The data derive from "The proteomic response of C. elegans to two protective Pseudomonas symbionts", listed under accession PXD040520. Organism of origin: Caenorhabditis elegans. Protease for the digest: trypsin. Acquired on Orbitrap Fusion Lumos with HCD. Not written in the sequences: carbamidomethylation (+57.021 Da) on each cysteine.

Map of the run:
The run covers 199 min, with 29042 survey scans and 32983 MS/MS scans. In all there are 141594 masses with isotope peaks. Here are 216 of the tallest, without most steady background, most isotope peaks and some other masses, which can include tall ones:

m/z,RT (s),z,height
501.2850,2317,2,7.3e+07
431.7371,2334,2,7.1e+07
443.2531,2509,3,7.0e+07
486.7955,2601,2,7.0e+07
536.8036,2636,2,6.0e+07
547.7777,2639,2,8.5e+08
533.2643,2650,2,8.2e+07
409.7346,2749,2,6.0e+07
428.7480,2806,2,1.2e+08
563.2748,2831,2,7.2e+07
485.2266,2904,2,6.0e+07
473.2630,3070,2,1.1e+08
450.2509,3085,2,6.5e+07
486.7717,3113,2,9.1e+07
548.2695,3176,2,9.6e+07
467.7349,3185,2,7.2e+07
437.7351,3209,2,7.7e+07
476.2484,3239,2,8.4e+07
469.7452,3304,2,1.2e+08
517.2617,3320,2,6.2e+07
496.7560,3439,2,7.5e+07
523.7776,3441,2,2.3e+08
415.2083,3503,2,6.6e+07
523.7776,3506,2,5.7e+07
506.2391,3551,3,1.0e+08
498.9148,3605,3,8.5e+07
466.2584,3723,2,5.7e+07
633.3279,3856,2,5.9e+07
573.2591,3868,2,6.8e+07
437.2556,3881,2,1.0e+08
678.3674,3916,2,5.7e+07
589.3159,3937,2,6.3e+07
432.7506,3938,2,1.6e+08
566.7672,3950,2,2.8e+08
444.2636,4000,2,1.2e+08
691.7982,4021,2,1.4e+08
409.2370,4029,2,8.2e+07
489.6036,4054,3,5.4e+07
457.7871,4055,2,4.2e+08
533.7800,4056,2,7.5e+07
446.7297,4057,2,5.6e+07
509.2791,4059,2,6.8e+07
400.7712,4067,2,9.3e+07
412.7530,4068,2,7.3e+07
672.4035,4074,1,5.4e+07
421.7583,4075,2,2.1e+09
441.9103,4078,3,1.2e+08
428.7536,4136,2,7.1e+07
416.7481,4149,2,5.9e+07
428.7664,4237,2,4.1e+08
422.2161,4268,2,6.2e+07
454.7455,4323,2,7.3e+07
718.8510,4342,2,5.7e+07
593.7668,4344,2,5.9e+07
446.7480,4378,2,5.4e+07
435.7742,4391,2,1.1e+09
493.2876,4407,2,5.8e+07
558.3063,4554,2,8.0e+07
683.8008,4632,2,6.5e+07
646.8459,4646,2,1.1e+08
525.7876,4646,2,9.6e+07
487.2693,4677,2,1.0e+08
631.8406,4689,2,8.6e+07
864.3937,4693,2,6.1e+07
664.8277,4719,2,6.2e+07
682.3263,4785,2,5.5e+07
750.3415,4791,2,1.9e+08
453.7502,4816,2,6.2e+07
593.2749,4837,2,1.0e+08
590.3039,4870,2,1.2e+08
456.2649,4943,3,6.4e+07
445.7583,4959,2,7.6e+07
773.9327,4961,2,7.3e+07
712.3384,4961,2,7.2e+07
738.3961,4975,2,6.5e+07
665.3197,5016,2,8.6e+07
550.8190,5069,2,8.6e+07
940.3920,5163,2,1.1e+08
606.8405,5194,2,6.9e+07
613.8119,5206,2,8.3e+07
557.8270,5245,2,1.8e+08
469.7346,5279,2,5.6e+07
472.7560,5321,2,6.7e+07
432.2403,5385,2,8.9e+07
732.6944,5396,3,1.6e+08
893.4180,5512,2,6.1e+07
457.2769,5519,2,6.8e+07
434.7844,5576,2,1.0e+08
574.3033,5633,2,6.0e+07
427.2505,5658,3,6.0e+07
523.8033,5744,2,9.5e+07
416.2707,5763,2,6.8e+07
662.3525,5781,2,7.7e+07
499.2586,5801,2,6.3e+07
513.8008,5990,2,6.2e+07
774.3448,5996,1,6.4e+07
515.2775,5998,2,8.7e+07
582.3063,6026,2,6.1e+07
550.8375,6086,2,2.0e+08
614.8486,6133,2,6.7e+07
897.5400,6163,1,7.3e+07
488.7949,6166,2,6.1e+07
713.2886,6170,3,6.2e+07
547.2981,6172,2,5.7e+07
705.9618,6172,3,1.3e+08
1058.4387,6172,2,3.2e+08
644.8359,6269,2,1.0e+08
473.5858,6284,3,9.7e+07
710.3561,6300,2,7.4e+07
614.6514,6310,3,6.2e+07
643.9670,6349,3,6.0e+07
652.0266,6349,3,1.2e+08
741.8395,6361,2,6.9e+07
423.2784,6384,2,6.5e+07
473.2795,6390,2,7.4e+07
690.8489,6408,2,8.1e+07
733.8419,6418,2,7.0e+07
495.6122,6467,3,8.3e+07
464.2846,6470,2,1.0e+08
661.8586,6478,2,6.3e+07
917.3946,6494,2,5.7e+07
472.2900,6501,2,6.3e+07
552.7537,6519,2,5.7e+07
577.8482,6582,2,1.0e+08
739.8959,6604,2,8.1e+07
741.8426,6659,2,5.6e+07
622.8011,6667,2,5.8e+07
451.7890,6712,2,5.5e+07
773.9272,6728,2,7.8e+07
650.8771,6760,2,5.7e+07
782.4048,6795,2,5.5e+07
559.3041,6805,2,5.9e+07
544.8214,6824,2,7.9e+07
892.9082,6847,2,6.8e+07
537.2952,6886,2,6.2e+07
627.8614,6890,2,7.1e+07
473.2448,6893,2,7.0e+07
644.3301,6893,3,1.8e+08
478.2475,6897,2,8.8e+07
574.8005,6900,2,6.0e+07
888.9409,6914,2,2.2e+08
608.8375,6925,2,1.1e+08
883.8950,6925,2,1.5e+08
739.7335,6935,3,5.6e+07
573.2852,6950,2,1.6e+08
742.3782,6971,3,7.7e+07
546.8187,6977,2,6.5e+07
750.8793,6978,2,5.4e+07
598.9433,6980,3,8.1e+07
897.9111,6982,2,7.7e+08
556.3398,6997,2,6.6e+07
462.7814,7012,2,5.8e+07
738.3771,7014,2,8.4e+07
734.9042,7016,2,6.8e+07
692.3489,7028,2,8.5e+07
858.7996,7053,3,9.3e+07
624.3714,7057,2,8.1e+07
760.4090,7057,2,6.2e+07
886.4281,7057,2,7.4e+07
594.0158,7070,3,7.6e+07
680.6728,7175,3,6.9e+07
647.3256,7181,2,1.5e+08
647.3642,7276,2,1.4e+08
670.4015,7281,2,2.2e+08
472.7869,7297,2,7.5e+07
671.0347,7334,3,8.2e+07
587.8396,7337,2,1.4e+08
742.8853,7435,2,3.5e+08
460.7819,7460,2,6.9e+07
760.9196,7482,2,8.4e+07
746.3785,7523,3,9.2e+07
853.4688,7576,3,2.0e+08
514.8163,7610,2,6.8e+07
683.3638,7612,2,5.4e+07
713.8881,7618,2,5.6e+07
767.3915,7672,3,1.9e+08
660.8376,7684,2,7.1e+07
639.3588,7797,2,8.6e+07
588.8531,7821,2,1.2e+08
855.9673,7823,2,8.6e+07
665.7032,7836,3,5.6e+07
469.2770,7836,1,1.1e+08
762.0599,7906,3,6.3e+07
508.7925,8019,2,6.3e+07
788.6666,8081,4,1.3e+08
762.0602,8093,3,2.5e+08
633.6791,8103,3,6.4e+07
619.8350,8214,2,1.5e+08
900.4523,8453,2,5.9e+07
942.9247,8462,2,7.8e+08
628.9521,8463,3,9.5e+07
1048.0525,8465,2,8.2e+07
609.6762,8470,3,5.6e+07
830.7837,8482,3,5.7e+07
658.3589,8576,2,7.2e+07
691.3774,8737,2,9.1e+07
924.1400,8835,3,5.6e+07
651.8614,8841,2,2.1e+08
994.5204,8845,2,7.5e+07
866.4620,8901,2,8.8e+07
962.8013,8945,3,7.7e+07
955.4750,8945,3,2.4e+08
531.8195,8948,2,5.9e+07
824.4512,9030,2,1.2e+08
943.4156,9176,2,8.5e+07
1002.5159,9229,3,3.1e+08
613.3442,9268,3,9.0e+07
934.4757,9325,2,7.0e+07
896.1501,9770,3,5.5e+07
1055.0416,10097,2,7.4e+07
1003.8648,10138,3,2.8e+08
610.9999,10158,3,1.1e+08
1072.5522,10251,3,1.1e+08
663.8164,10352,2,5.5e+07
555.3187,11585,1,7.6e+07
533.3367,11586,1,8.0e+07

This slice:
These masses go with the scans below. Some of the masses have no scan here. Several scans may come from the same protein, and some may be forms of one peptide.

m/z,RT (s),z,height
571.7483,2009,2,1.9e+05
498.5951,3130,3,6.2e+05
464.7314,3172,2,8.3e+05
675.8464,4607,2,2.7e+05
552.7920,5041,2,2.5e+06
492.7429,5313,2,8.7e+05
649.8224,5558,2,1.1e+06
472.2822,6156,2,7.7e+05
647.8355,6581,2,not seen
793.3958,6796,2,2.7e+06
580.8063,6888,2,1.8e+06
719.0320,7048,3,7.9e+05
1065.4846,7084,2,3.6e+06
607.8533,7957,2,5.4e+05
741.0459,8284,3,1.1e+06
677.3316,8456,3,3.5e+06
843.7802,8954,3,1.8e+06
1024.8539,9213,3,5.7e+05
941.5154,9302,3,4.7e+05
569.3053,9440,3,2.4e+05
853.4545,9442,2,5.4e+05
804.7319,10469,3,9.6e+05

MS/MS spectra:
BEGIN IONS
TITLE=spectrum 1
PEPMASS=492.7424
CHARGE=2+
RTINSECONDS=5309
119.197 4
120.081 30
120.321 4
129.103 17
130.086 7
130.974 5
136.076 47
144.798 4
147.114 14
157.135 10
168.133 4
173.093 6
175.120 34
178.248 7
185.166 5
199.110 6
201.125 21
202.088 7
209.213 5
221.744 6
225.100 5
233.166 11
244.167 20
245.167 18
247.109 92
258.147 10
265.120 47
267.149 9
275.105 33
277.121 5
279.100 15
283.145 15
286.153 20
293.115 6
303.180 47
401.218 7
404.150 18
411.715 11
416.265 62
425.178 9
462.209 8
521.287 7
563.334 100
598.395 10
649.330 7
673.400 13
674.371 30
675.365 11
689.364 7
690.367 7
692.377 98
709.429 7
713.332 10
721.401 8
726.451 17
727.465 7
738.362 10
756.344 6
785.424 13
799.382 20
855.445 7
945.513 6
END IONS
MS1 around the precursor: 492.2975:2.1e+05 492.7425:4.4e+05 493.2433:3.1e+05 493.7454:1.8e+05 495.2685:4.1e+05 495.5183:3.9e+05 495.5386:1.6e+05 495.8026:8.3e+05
Putative IDs:
- EYEFLQR	0.99
Ions assigned: 563.33 = y4; 692.38 = y5; 416.27 = y3; 136.08 = immonium Y; 265.12 = a2; 303.18 = y2; 175.12 = y1; 275.11 = b2-H2O; 120.08 = immonium F; 674.37 = y5-H2O; 286.15 = y2-NH3; 404.15 = b3-H2O; 855.45 = y6; 293.12 = b2; 277.12 = EF internal

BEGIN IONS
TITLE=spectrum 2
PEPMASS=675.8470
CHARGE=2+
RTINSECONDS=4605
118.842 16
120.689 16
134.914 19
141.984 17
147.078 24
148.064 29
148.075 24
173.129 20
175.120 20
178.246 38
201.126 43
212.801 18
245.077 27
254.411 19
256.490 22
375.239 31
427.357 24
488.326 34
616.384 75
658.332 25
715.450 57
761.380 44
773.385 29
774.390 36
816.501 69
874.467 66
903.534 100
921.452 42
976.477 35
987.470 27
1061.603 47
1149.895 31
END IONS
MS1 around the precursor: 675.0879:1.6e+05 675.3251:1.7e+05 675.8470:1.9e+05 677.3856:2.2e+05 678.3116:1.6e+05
Putative IDs:
- SSDGTSTVQLISR	0.99
Ions assigned: 903.53 = y8; 616.38 = y5; 816.50 = y7; 715.45 = y6; 1061.60 = y10; 201.13 = TV internal; 976.48 = b10; 488.33 = y4; 375.24 = y3; 147.08 = a2; 173.13 = TV-CO internal; 175.12 = y1

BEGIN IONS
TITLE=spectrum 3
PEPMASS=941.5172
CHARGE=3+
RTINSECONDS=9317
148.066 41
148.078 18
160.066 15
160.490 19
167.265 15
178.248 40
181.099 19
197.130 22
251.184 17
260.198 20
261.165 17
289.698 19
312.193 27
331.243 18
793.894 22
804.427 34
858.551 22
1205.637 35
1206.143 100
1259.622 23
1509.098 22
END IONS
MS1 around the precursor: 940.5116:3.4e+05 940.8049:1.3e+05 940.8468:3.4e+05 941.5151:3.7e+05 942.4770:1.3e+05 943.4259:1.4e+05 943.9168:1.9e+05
Putative IDs: no confident match

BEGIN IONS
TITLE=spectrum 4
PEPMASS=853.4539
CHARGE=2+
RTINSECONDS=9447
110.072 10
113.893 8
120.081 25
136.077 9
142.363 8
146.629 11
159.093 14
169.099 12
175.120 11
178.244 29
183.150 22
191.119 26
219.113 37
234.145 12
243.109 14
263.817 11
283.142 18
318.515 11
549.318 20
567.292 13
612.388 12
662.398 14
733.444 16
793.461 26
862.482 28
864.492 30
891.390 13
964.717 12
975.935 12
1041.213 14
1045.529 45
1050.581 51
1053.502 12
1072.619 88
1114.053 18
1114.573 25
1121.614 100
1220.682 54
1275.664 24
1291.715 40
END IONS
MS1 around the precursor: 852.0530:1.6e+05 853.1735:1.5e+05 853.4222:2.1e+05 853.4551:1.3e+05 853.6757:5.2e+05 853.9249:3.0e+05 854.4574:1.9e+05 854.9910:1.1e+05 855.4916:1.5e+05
Putative IDs:
- AGANTAVAWATLLSFGR	0.90
Ions assigned: 1121.61 = y10; 1220.68 = y11; 1050.58 = y9; 1291.72 = y12; 864.49 = y8; 793.46 = y7; 120.08 = immonium F; 243.11 = GAN internal; 159.09 = immonium W; 567.29 = b7-H2O; 175.12 = y1

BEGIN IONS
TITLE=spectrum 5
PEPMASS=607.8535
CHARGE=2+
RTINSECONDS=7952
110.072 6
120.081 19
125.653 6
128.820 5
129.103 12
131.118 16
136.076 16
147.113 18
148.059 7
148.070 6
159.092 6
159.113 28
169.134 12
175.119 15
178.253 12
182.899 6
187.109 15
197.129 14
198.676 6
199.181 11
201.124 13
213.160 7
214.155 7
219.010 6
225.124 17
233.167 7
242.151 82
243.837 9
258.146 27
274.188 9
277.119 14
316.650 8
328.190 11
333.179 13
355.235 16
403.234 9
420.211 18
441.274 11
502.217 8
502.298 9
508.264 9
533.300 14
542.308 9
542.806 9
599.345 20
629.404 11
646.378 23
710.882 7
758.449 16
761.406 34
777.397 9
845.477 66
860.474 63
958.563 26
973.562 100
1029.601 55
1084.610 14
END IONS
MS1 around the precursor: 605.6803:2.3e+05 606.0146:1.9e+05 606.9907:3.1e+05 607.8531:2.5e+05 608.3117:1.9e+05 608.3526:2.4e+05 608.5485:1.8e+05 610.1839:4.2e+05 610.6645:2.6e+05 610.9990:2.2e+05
Putative IDs:
- LQIVDILSGEK	0.99
Ions assigned: 973.56 = y9; 242.15 = b2; 860.47 = y8; 761.41 = y7; 258.15 = y2-H2O; 646.38 = y6; 599.35 = prec-NH3++; 147.11 = y1; 420.21 = y4; 225.12 = b2-NH3; 355.24 = b3; 533.30 = y5; 201.12 = LS internal; 333.18 = y3; 129.10 = y1-H2O; 328.19 = IVD internal; 441.27 = IVDI internal; 542.81 = y10-NH3++; 542.31 = y10-H2O++; 213.16 = IV internal; 214.16 = a2

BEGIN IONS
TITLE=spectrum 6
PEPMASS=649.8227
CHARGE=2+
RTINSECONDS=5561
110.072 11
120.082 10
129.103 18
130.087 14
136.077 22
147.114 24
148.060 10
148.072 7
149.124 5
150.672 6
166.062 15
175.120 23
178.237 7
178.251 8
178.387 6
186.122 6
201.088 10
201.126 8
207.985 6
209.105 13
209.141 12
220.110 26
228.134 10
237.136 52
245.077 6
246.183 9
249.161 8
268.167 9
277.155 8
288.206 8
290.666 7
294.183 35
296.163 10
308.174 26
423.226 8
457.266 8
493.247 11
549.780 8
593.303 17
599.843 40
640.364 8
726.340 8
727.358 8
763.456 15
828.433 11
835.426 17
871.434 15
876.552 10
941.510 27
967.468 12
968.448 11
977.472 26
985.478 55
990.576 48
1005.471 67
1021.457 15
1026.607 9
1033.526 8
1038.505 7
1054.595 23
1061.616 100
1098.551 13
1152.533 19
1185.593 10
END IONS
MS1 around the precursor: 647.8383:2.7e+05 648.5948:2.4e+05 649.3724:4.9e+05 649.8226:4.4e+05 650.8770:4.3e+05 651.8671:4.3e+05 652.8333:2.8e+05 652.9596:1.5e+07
Putative IDs:
- [Acetyl]-ASLNYREEFK	0.99
Ions assigned: 1005.47 = b8; 985.48 = y7; 294.18 = y2; 977.47 = a8; 147.11 = y1; 136.08 = immonium Y; 1152.53 = b9; 129.10 = y1-H2O; 593.30 = y9++; 871.43 = y6; 130.09 = y1-NH3; 1098.55 = y8; 967.47 = y7-H2O; 493.25 = y7++; 968.45 = y7-NH3; 201.09 = b2; 296.16 = b3-H2O; 1185.59 = y9; 120.08 = immonium F; 423.23 = y3; 277.16 = y2-NH3; 549.78 = y8++

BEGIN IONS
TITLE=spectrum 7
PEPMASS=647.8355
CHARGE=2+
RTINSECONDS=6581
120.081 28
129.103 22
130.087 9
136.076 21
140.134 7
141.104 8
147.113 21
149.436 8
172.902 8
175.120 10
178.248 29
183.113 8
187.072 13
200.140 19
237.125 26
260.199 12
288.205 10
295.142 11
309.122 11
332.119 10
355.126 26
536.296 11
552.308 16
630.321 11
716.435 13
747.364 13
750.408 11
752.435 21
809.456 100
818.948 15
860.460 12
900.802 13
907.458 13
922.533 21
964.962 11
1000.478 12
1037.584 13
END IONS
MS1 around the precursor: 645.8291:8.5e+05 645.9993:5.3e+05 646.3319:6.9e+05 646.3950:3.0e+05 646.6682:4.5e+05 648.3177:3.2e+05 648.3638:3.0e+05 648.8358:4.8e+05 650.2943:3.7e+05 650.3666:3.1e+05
Putative IDs:
- EGADIGSITYLR	0.99
Ions assigned: 809.46 = y7; 355.13 = b4-H2O; 752.44 = y6; 136.08 = immonium Y; 922.53 = y8; 187.07 = b2; 288.21 = y2; 175.12 = y1

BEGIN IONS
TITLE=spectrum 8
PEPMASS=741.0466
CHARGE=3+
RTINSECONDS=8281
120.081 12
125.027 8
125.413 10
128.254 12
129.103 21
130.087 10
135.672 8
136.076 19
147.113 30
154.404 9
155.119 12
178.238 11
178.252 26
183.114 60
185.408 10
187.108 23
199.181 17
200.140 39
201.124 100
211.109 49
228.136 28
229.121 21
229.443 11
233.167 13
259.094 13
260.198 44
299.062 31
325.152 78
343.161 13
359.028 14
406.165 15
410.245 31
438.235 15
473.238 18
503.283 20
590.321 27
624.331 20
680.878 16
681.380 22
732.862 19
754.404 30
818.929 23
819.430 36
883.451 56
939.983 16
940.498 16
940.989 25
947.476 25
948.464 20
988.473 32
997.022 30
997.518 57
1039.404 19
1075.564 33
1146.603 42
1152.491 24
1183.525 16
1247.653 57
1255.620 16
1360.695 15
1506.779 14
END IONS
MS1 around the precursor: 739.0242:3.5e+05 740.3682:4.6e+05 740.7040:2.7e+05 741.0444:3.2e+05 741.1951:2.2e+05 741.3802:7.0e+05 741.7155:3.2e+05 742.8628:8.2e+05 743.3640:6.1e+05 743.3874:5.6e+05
Putative IDs:
- EVNLEEFITAKDELSGADIK	0.99
Ions assigned: 201.12 = a2; 325.15 = b3-H2O; 1247.65 = y12; 997.52 = y18++ iso1; 883.45 = y16++; 211.11 = b2-H2O; 260.20 = y2; 1146.60 = y11; 200.14 = AK internal; 819.43 = y15++ iso1; 1075.56 = y10; 147.11 = y1; 997.02 = y18++; 754.40 = y14++; 228.14 = NL internal; 590.32 = y6; 947.48 = y9; 818.93 = y15++; 681.38 = y13++ iso1; 229.12 = b2; 129.10 = y1-H2O; 503.28 = y5; 624.33 = y12++; 680.88 = y13++; 939.98 = y17++; 406.17 = EEF internal; 438.24 = b4-H2O; 343.16 = b3; 259.09 = EE internal; 120.08 = immonium F; 130.09 = y1-NH3

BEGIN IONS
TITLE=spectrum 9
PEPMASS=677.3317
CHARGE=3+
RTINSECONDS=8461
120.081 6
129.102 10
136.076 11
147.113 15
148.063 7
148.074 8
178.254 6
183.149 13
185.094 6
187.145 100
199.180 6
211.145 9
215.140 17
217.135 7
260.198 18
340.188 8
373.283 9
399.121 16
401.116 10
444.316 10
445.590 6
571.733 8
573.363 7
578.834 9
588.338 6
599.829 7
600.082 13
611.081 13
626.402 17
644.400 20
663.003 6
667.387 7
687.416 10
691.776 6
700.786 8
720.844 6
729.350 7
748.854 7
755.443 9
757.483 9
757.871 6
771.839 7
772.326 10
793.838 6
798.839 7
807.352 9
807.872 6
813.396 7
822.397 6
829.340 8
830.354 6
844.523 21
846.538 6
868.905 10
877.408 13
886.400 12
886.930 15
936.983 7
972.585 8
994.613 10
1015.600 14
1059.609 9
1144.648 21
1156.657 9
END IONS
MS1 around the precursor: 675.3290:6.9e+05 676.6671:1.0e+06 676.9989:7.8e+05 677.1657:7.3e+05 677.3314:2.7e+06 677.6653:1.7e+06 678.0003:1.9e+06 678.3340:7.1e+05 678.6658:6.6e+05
Putative IDs: not identified

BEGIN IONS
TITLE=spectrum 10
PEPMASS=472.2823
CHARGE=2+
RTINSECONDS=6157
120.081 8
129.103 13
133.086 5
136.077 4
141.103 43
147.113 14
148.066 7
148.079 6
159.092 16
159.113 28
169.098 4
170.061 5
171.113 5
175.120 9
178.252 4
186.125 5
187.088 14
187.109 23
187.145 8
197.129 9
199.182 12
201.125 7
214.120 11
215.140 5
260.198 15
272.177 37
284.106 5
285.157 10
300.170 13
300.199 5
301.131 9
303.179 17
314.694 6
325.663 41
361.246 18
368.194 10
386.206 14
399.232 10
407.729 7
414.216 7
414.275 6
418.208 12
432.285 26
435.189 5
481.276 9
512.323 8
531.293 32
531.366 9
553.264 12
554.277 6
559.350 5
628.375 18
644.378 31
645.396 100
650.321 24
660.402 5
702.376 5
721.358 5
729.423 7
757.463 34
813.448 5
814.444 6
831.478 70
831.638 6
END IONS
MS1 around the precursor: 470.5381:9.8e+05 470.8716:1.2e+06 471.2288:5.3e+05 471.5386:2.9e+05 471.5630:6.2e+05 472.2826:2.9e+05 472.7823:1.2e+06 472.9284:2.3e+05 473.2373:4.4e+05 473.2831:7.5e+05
Putative IDs:
- SVLLLDAGR	0.99
Ions assigned: 757.46 = y7; 531.29 = y5; 644.38 = y6; 159.11 = a2; 187.11 = b2; 303.18 = y3; 418.21 = y4; 175.12 = y1; 169.10 = b2-H2O
Probably mixed in: IWNVATLK [z=2] - 147.11 = y1; 260.20 = y2; 300.17 = b2; 361.25 = y3; 414.22 = b3; 432.29 = y4; 645.40 = y6; 831.48 = y7

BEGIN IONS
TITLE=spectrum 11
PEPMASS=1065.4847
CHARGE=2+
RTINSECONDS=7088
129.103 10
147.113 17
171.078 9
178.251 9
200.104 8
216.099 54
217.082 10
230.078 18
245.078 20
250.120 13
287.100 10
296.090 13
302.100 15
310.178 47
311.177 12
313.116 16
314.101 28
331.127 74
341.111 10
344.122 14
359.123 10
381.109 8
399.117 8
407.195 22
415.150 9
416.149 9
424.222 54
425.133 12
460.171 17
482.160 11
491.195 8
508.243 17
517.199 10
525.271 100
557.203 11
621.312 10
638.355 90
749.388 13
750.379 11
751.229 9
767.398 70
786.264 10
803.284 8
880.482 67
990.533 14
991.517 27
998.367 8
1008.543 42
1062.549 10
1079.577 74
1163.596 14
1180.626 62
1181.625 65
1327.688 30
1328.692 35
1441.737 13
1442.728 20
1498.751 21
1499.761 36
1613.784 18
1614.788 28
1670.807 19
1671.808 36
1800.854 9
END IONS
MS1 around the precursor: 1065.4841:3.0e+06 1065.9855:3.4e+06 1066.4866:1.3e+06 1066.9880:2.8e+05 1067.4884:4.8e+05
Putative IDs: no peptide assigned

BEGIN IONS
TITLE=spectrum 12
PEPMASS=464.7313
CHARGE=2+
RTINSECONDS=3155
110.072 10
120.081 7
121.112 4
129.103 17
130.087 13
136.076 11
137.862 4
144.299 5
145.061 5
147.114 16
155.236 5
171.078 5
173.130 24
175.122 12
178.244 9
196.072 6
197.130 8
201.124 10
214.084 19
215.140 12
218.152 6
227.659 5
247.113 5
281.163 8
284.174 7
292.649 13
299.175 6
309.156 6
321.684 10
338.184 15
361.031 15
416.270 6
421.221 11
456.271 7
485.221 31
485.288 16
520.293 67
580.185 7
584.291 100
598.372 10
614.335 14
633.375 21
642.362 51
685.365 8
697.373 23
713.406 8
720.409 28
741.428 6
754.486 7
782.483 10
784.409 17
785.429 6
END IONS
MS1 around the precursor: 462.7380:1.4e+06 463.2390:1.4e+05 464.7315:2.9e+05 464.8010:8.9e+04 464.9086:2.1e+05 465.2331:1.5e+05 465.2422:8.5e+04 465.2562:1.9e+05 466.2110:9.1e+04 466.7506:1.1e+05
Putative IDs:
- GSSIVM[Oxidation]YR	0.99
Ions assigned: 584.29 = y4; 520.29 = y4-CH4SO; 485.22 = y3; 720.41 = y6-CH4SO; 697.37 = y5; 633.38 = y5-CH4SO; 214.08 = b3-H2O; 784.41 = y6; 338.18 = y2; 292.65 = y4++; 175.12 = y1; 136.08 = immonium Y; 421.22 = y3-CH4SO; 145.06 = b2

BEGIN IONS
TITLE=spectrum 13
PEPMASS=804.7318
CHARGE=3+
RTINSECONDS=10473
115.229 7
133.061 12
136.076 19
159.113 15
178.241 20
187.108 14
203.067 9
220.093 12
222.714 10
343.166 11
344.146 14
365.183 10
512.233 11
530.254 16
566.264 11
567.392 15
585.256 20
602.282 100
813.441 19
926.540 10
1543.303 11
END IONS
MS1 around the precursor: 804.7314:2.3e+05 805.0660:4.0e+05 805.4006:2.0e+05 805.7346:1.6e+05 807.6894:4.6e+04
Putative IDs:
- SVVDEVIALYIDATYSAPPSTSN	0.90
Ions assigned: 602.28 = y6; 585.26 = y6-NH3; 136.08 = immonium Y; 813.44 = b8; 530.25 = b5; 159.11 = a2; 344.15 = VDE internal; 187.11 = b2; 220.09 = y2; 133.06 = y1; 512.23 = b5-H2O; 203.07 = y2-NH3

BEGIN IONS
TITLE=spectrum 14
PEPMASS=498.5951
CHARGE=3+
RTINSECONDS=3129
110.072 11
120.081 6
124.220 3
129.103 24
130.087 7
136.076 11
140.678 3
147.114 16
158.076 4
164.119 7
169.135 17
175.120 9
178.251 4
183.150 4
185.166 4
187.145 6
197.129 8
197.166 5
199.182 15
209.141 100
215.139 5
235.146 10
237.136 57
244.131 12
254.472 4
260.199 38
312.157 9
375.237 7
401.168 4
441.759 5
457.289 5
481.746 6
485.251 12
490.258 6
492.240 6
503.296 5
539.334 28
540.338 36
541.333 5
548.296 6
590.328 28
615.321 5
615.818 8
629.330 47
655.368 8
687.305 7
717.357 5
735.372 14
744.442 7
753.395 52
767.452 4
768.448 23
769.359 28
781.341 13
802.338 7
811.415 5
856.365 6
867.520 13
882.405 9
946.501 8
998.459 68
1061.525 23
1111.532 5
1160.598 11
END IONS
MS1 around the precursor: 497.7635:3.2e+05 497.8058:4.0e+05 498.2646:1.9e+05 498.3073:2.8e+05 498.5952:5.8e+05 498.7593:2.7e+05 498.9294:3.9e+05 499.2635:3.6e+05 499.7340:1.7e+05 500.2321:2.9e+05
Putative IDs:
- HVPVDSDNRVDLK	0.99
Ions assigned: 209.14 = a2; 237.14 = b2; 629.33 = y11++; 260.20 = y2; 129.10 = y1-H2O; 1061.53 = y9; 147.11 = y1; 485.25 = DNRV internal; 110.07 = immonium H; 1160.60 = y10; 312.16 = PVD internal; 946.50 = y8; 130.09 = y1-NH3; 744.44 = y6

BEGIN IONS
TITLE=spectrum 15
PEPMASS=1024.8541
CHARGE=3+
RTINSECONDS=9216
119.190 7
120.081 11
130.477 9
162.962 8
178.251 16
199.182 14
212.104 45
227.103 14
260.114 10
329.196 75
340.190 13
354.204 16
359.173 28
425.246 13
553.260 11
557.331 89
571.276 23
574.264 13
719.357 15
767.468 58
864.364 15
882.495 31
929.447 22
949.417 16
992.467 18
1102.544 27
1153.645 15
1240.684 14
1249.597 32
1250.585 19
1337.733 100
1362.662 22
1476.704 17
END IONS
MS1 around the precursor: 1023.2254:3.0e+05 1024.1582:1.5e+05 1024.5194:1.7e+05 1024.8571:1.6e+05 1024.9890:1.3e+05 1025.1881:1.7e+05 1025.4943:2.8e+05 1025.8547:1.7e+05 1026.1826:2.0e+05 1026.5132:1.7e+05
Putative IDs:
- LIDSNVCM[Oxidation]LVGSAPNFPSGTIDPIPEIAK via the M+1 peak	0.90
Ions assigned: 1337.73 = y13; 557.33 = y5; 767.47 = y7; 212.10 = PN internal; 882.50 = y8; 359.17 = PNF internal; 571.28 = PSGTID internal; 949.42 = b8; 1153.65 = y11; 199.18 = a2; 227.10 = PE internal; 1240.68 = y12; 340.19 = IPE internal; 120.08 = immonium F

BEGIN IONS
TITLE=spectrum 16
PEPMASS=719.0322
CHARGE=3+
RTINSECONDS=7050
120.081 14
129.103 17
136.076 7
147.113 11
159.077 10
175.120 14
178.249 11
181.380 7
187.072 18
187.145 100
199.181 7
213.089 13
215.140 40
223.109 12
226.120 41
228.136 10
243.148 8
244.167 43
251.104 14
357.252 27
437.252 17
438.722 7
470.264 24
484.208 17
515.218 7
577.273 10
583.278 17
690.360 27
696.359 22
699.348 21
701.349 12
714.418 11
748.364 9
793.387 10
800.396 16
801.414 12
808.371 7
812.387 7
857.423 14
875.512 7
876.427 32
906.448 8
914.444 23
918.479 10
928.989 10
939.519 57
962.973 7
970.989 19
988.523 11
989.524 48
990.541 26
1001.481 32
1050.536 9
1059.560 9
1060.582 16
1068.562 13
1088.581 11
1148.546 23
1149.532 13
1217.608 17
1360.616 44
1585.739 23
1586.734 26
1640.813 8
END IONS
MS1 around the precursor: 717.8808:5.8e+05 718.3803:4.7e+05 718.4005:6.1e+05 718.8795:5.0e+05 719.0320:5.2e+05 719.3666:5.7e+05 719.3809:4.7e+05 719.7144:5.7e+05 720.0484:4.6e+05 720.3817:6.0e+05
Putative IDs:
- TLLNKPQPDFSNTFDYVR	0.99
Ions assigned: 187.15 = a2; 1360.62 = y11; 226.12 = PQ internal; 215.14 = b2; 1001.48 = y8; 1586.73 = y13 iso1; 990.54 = b9-NH3; 914.44 = y7; 1148.55 = y9; 1585.74 = y13; 699.35 = y5; 970.99 = y16++; 437.25 = y3; 800.40 = y6; 857.42 = y14++; 120.08 = immonium F; 175.12 = y1; 213.09 = PD internal; 228.14 = LN internal; 793.39 = y13++; 243.15 = NK internal; 136.08 = immonium Y; 875.51 = b8-NH3

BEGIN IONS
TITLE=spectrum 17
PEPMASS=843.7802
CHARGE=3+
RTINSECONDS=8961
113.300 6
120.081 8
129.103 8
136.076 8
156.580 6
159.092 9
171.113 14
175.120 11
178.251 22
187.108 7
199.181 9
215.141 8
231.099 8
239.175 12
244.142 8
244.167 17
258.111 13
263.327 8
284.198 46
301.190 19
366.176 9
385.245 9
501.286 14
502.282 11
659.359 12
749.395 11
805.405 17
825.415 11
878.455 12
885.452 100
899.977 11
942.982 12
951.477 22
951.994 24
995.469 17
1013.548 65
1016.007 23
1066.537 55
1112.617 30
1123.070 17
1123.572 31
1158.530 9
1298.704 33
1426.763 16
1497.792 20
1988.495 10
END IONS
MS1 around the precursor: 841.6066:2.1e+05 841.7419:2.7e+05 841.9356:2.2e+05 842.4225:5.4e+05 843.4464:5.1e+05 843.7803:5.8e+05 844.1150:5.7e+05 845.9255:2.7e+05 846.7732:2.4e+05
Putative IDs: none found
Part of the spectrum fits: LGILTEEQFAQWVKPENMLGPK [z=3] - 171.11 = b2; 244.17 = y2; 284.20 = b3; 301.19 = y3; 659.36 = y6; 885.45 = y8; 1013.55 = y9; 1112.62 = y10; 1497.79 = y13

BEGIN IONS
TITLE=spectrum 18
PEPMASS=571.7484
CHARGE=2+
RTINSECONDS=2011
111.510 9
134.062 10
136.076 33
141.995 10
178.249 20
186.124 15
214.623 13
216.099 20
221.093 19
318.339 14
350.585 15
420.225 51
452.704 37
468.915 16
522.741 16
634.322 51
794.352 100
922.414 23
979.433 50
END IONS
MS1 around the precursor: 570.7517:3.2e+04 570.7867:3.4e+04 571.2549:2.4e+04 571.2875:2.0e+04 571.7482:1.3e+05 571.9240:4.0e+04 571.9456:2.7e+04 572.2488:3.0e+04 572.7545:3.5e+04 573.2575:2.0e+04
Putative IDs:
- YGQCDVSGTR	0.99
Ions assigned: 794.35 = y7; 420.23 = y4; 634.32 = y6; 979.43 = y9; 452.70 = y8-H2O++; 136.08 = immonium Y; 922.41 = y8; 221.09 = b2

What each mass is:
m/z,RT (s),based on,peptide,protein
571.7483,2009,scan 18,YGQCDVSGTR,dnj-9
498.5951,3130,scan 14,HVPVDSDNRVDLK,spl-1
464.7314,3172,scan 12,GSSIVM[Oxidation]YR,spl-1
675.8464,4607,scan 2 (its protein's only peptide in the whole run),SSDGTSTVQLISR,F53B1.2 (rests on one peptide)
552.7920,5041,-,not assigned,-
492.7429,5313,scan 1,EYEFLQR,dnj-9
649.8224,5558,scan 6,[Acetyl]-ASLNYREEFK,alh-10
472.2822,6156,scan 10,SVLLLDAGR,coq-6
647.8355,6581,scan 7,EGADIGSITYLR,coq-6
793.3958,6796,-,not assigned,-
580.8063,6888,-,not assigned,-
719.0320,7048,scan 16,TLLNKPQPDFSNTFDYVR,nspg-7.1
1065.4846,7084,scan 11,not assigned,-
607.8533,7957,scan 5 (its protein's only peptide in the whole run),LQIVDILSGEK,C29G2.6 (rests on one peptide)
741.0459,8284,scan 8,EVNLEEFITAKDELSGADIK,rpt-2
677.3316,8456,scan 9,not assigned,-
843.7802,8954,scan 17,not assigned,-
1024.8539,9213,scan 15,LIDSNVCM[Oxidation]LVGSAPNFPSGTIDPIPEIAK via the M+1 peak,spl-1
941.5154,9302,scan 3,not assigned,-
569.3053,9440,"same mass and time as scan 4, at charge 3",AGANTAVAWATLLSFGR,spl-1
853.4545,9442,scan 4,AGANTAVAWATLLSFGR,spl-1
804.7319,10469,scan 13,SVVDEVIALYIDATYSAPPSTSN,spl-1

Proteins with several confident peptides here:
- Scans 1 and 18: 2 peptides of J domain-containing protein (dnj-9, P91243). These scans cover residues 118-124 and 474-483 of its 564 residues.
- Scans 4, 12, 13, 14 and 15: 5 peptides of Sphingosine-1-phosphate lyase (spl-1, Q9Y194). These scans cover residues 253-265, 270-298, 354-361, 391-407 and 530-552 of its 552 residues.
- Scans 7 and 10: 2 peptides of Ubiquinone biosynthesis monooxygenase COQ6, mitochondrial (coq-6, O01884). These scans cover residues 46-54 and 380-391 of its 451 residues.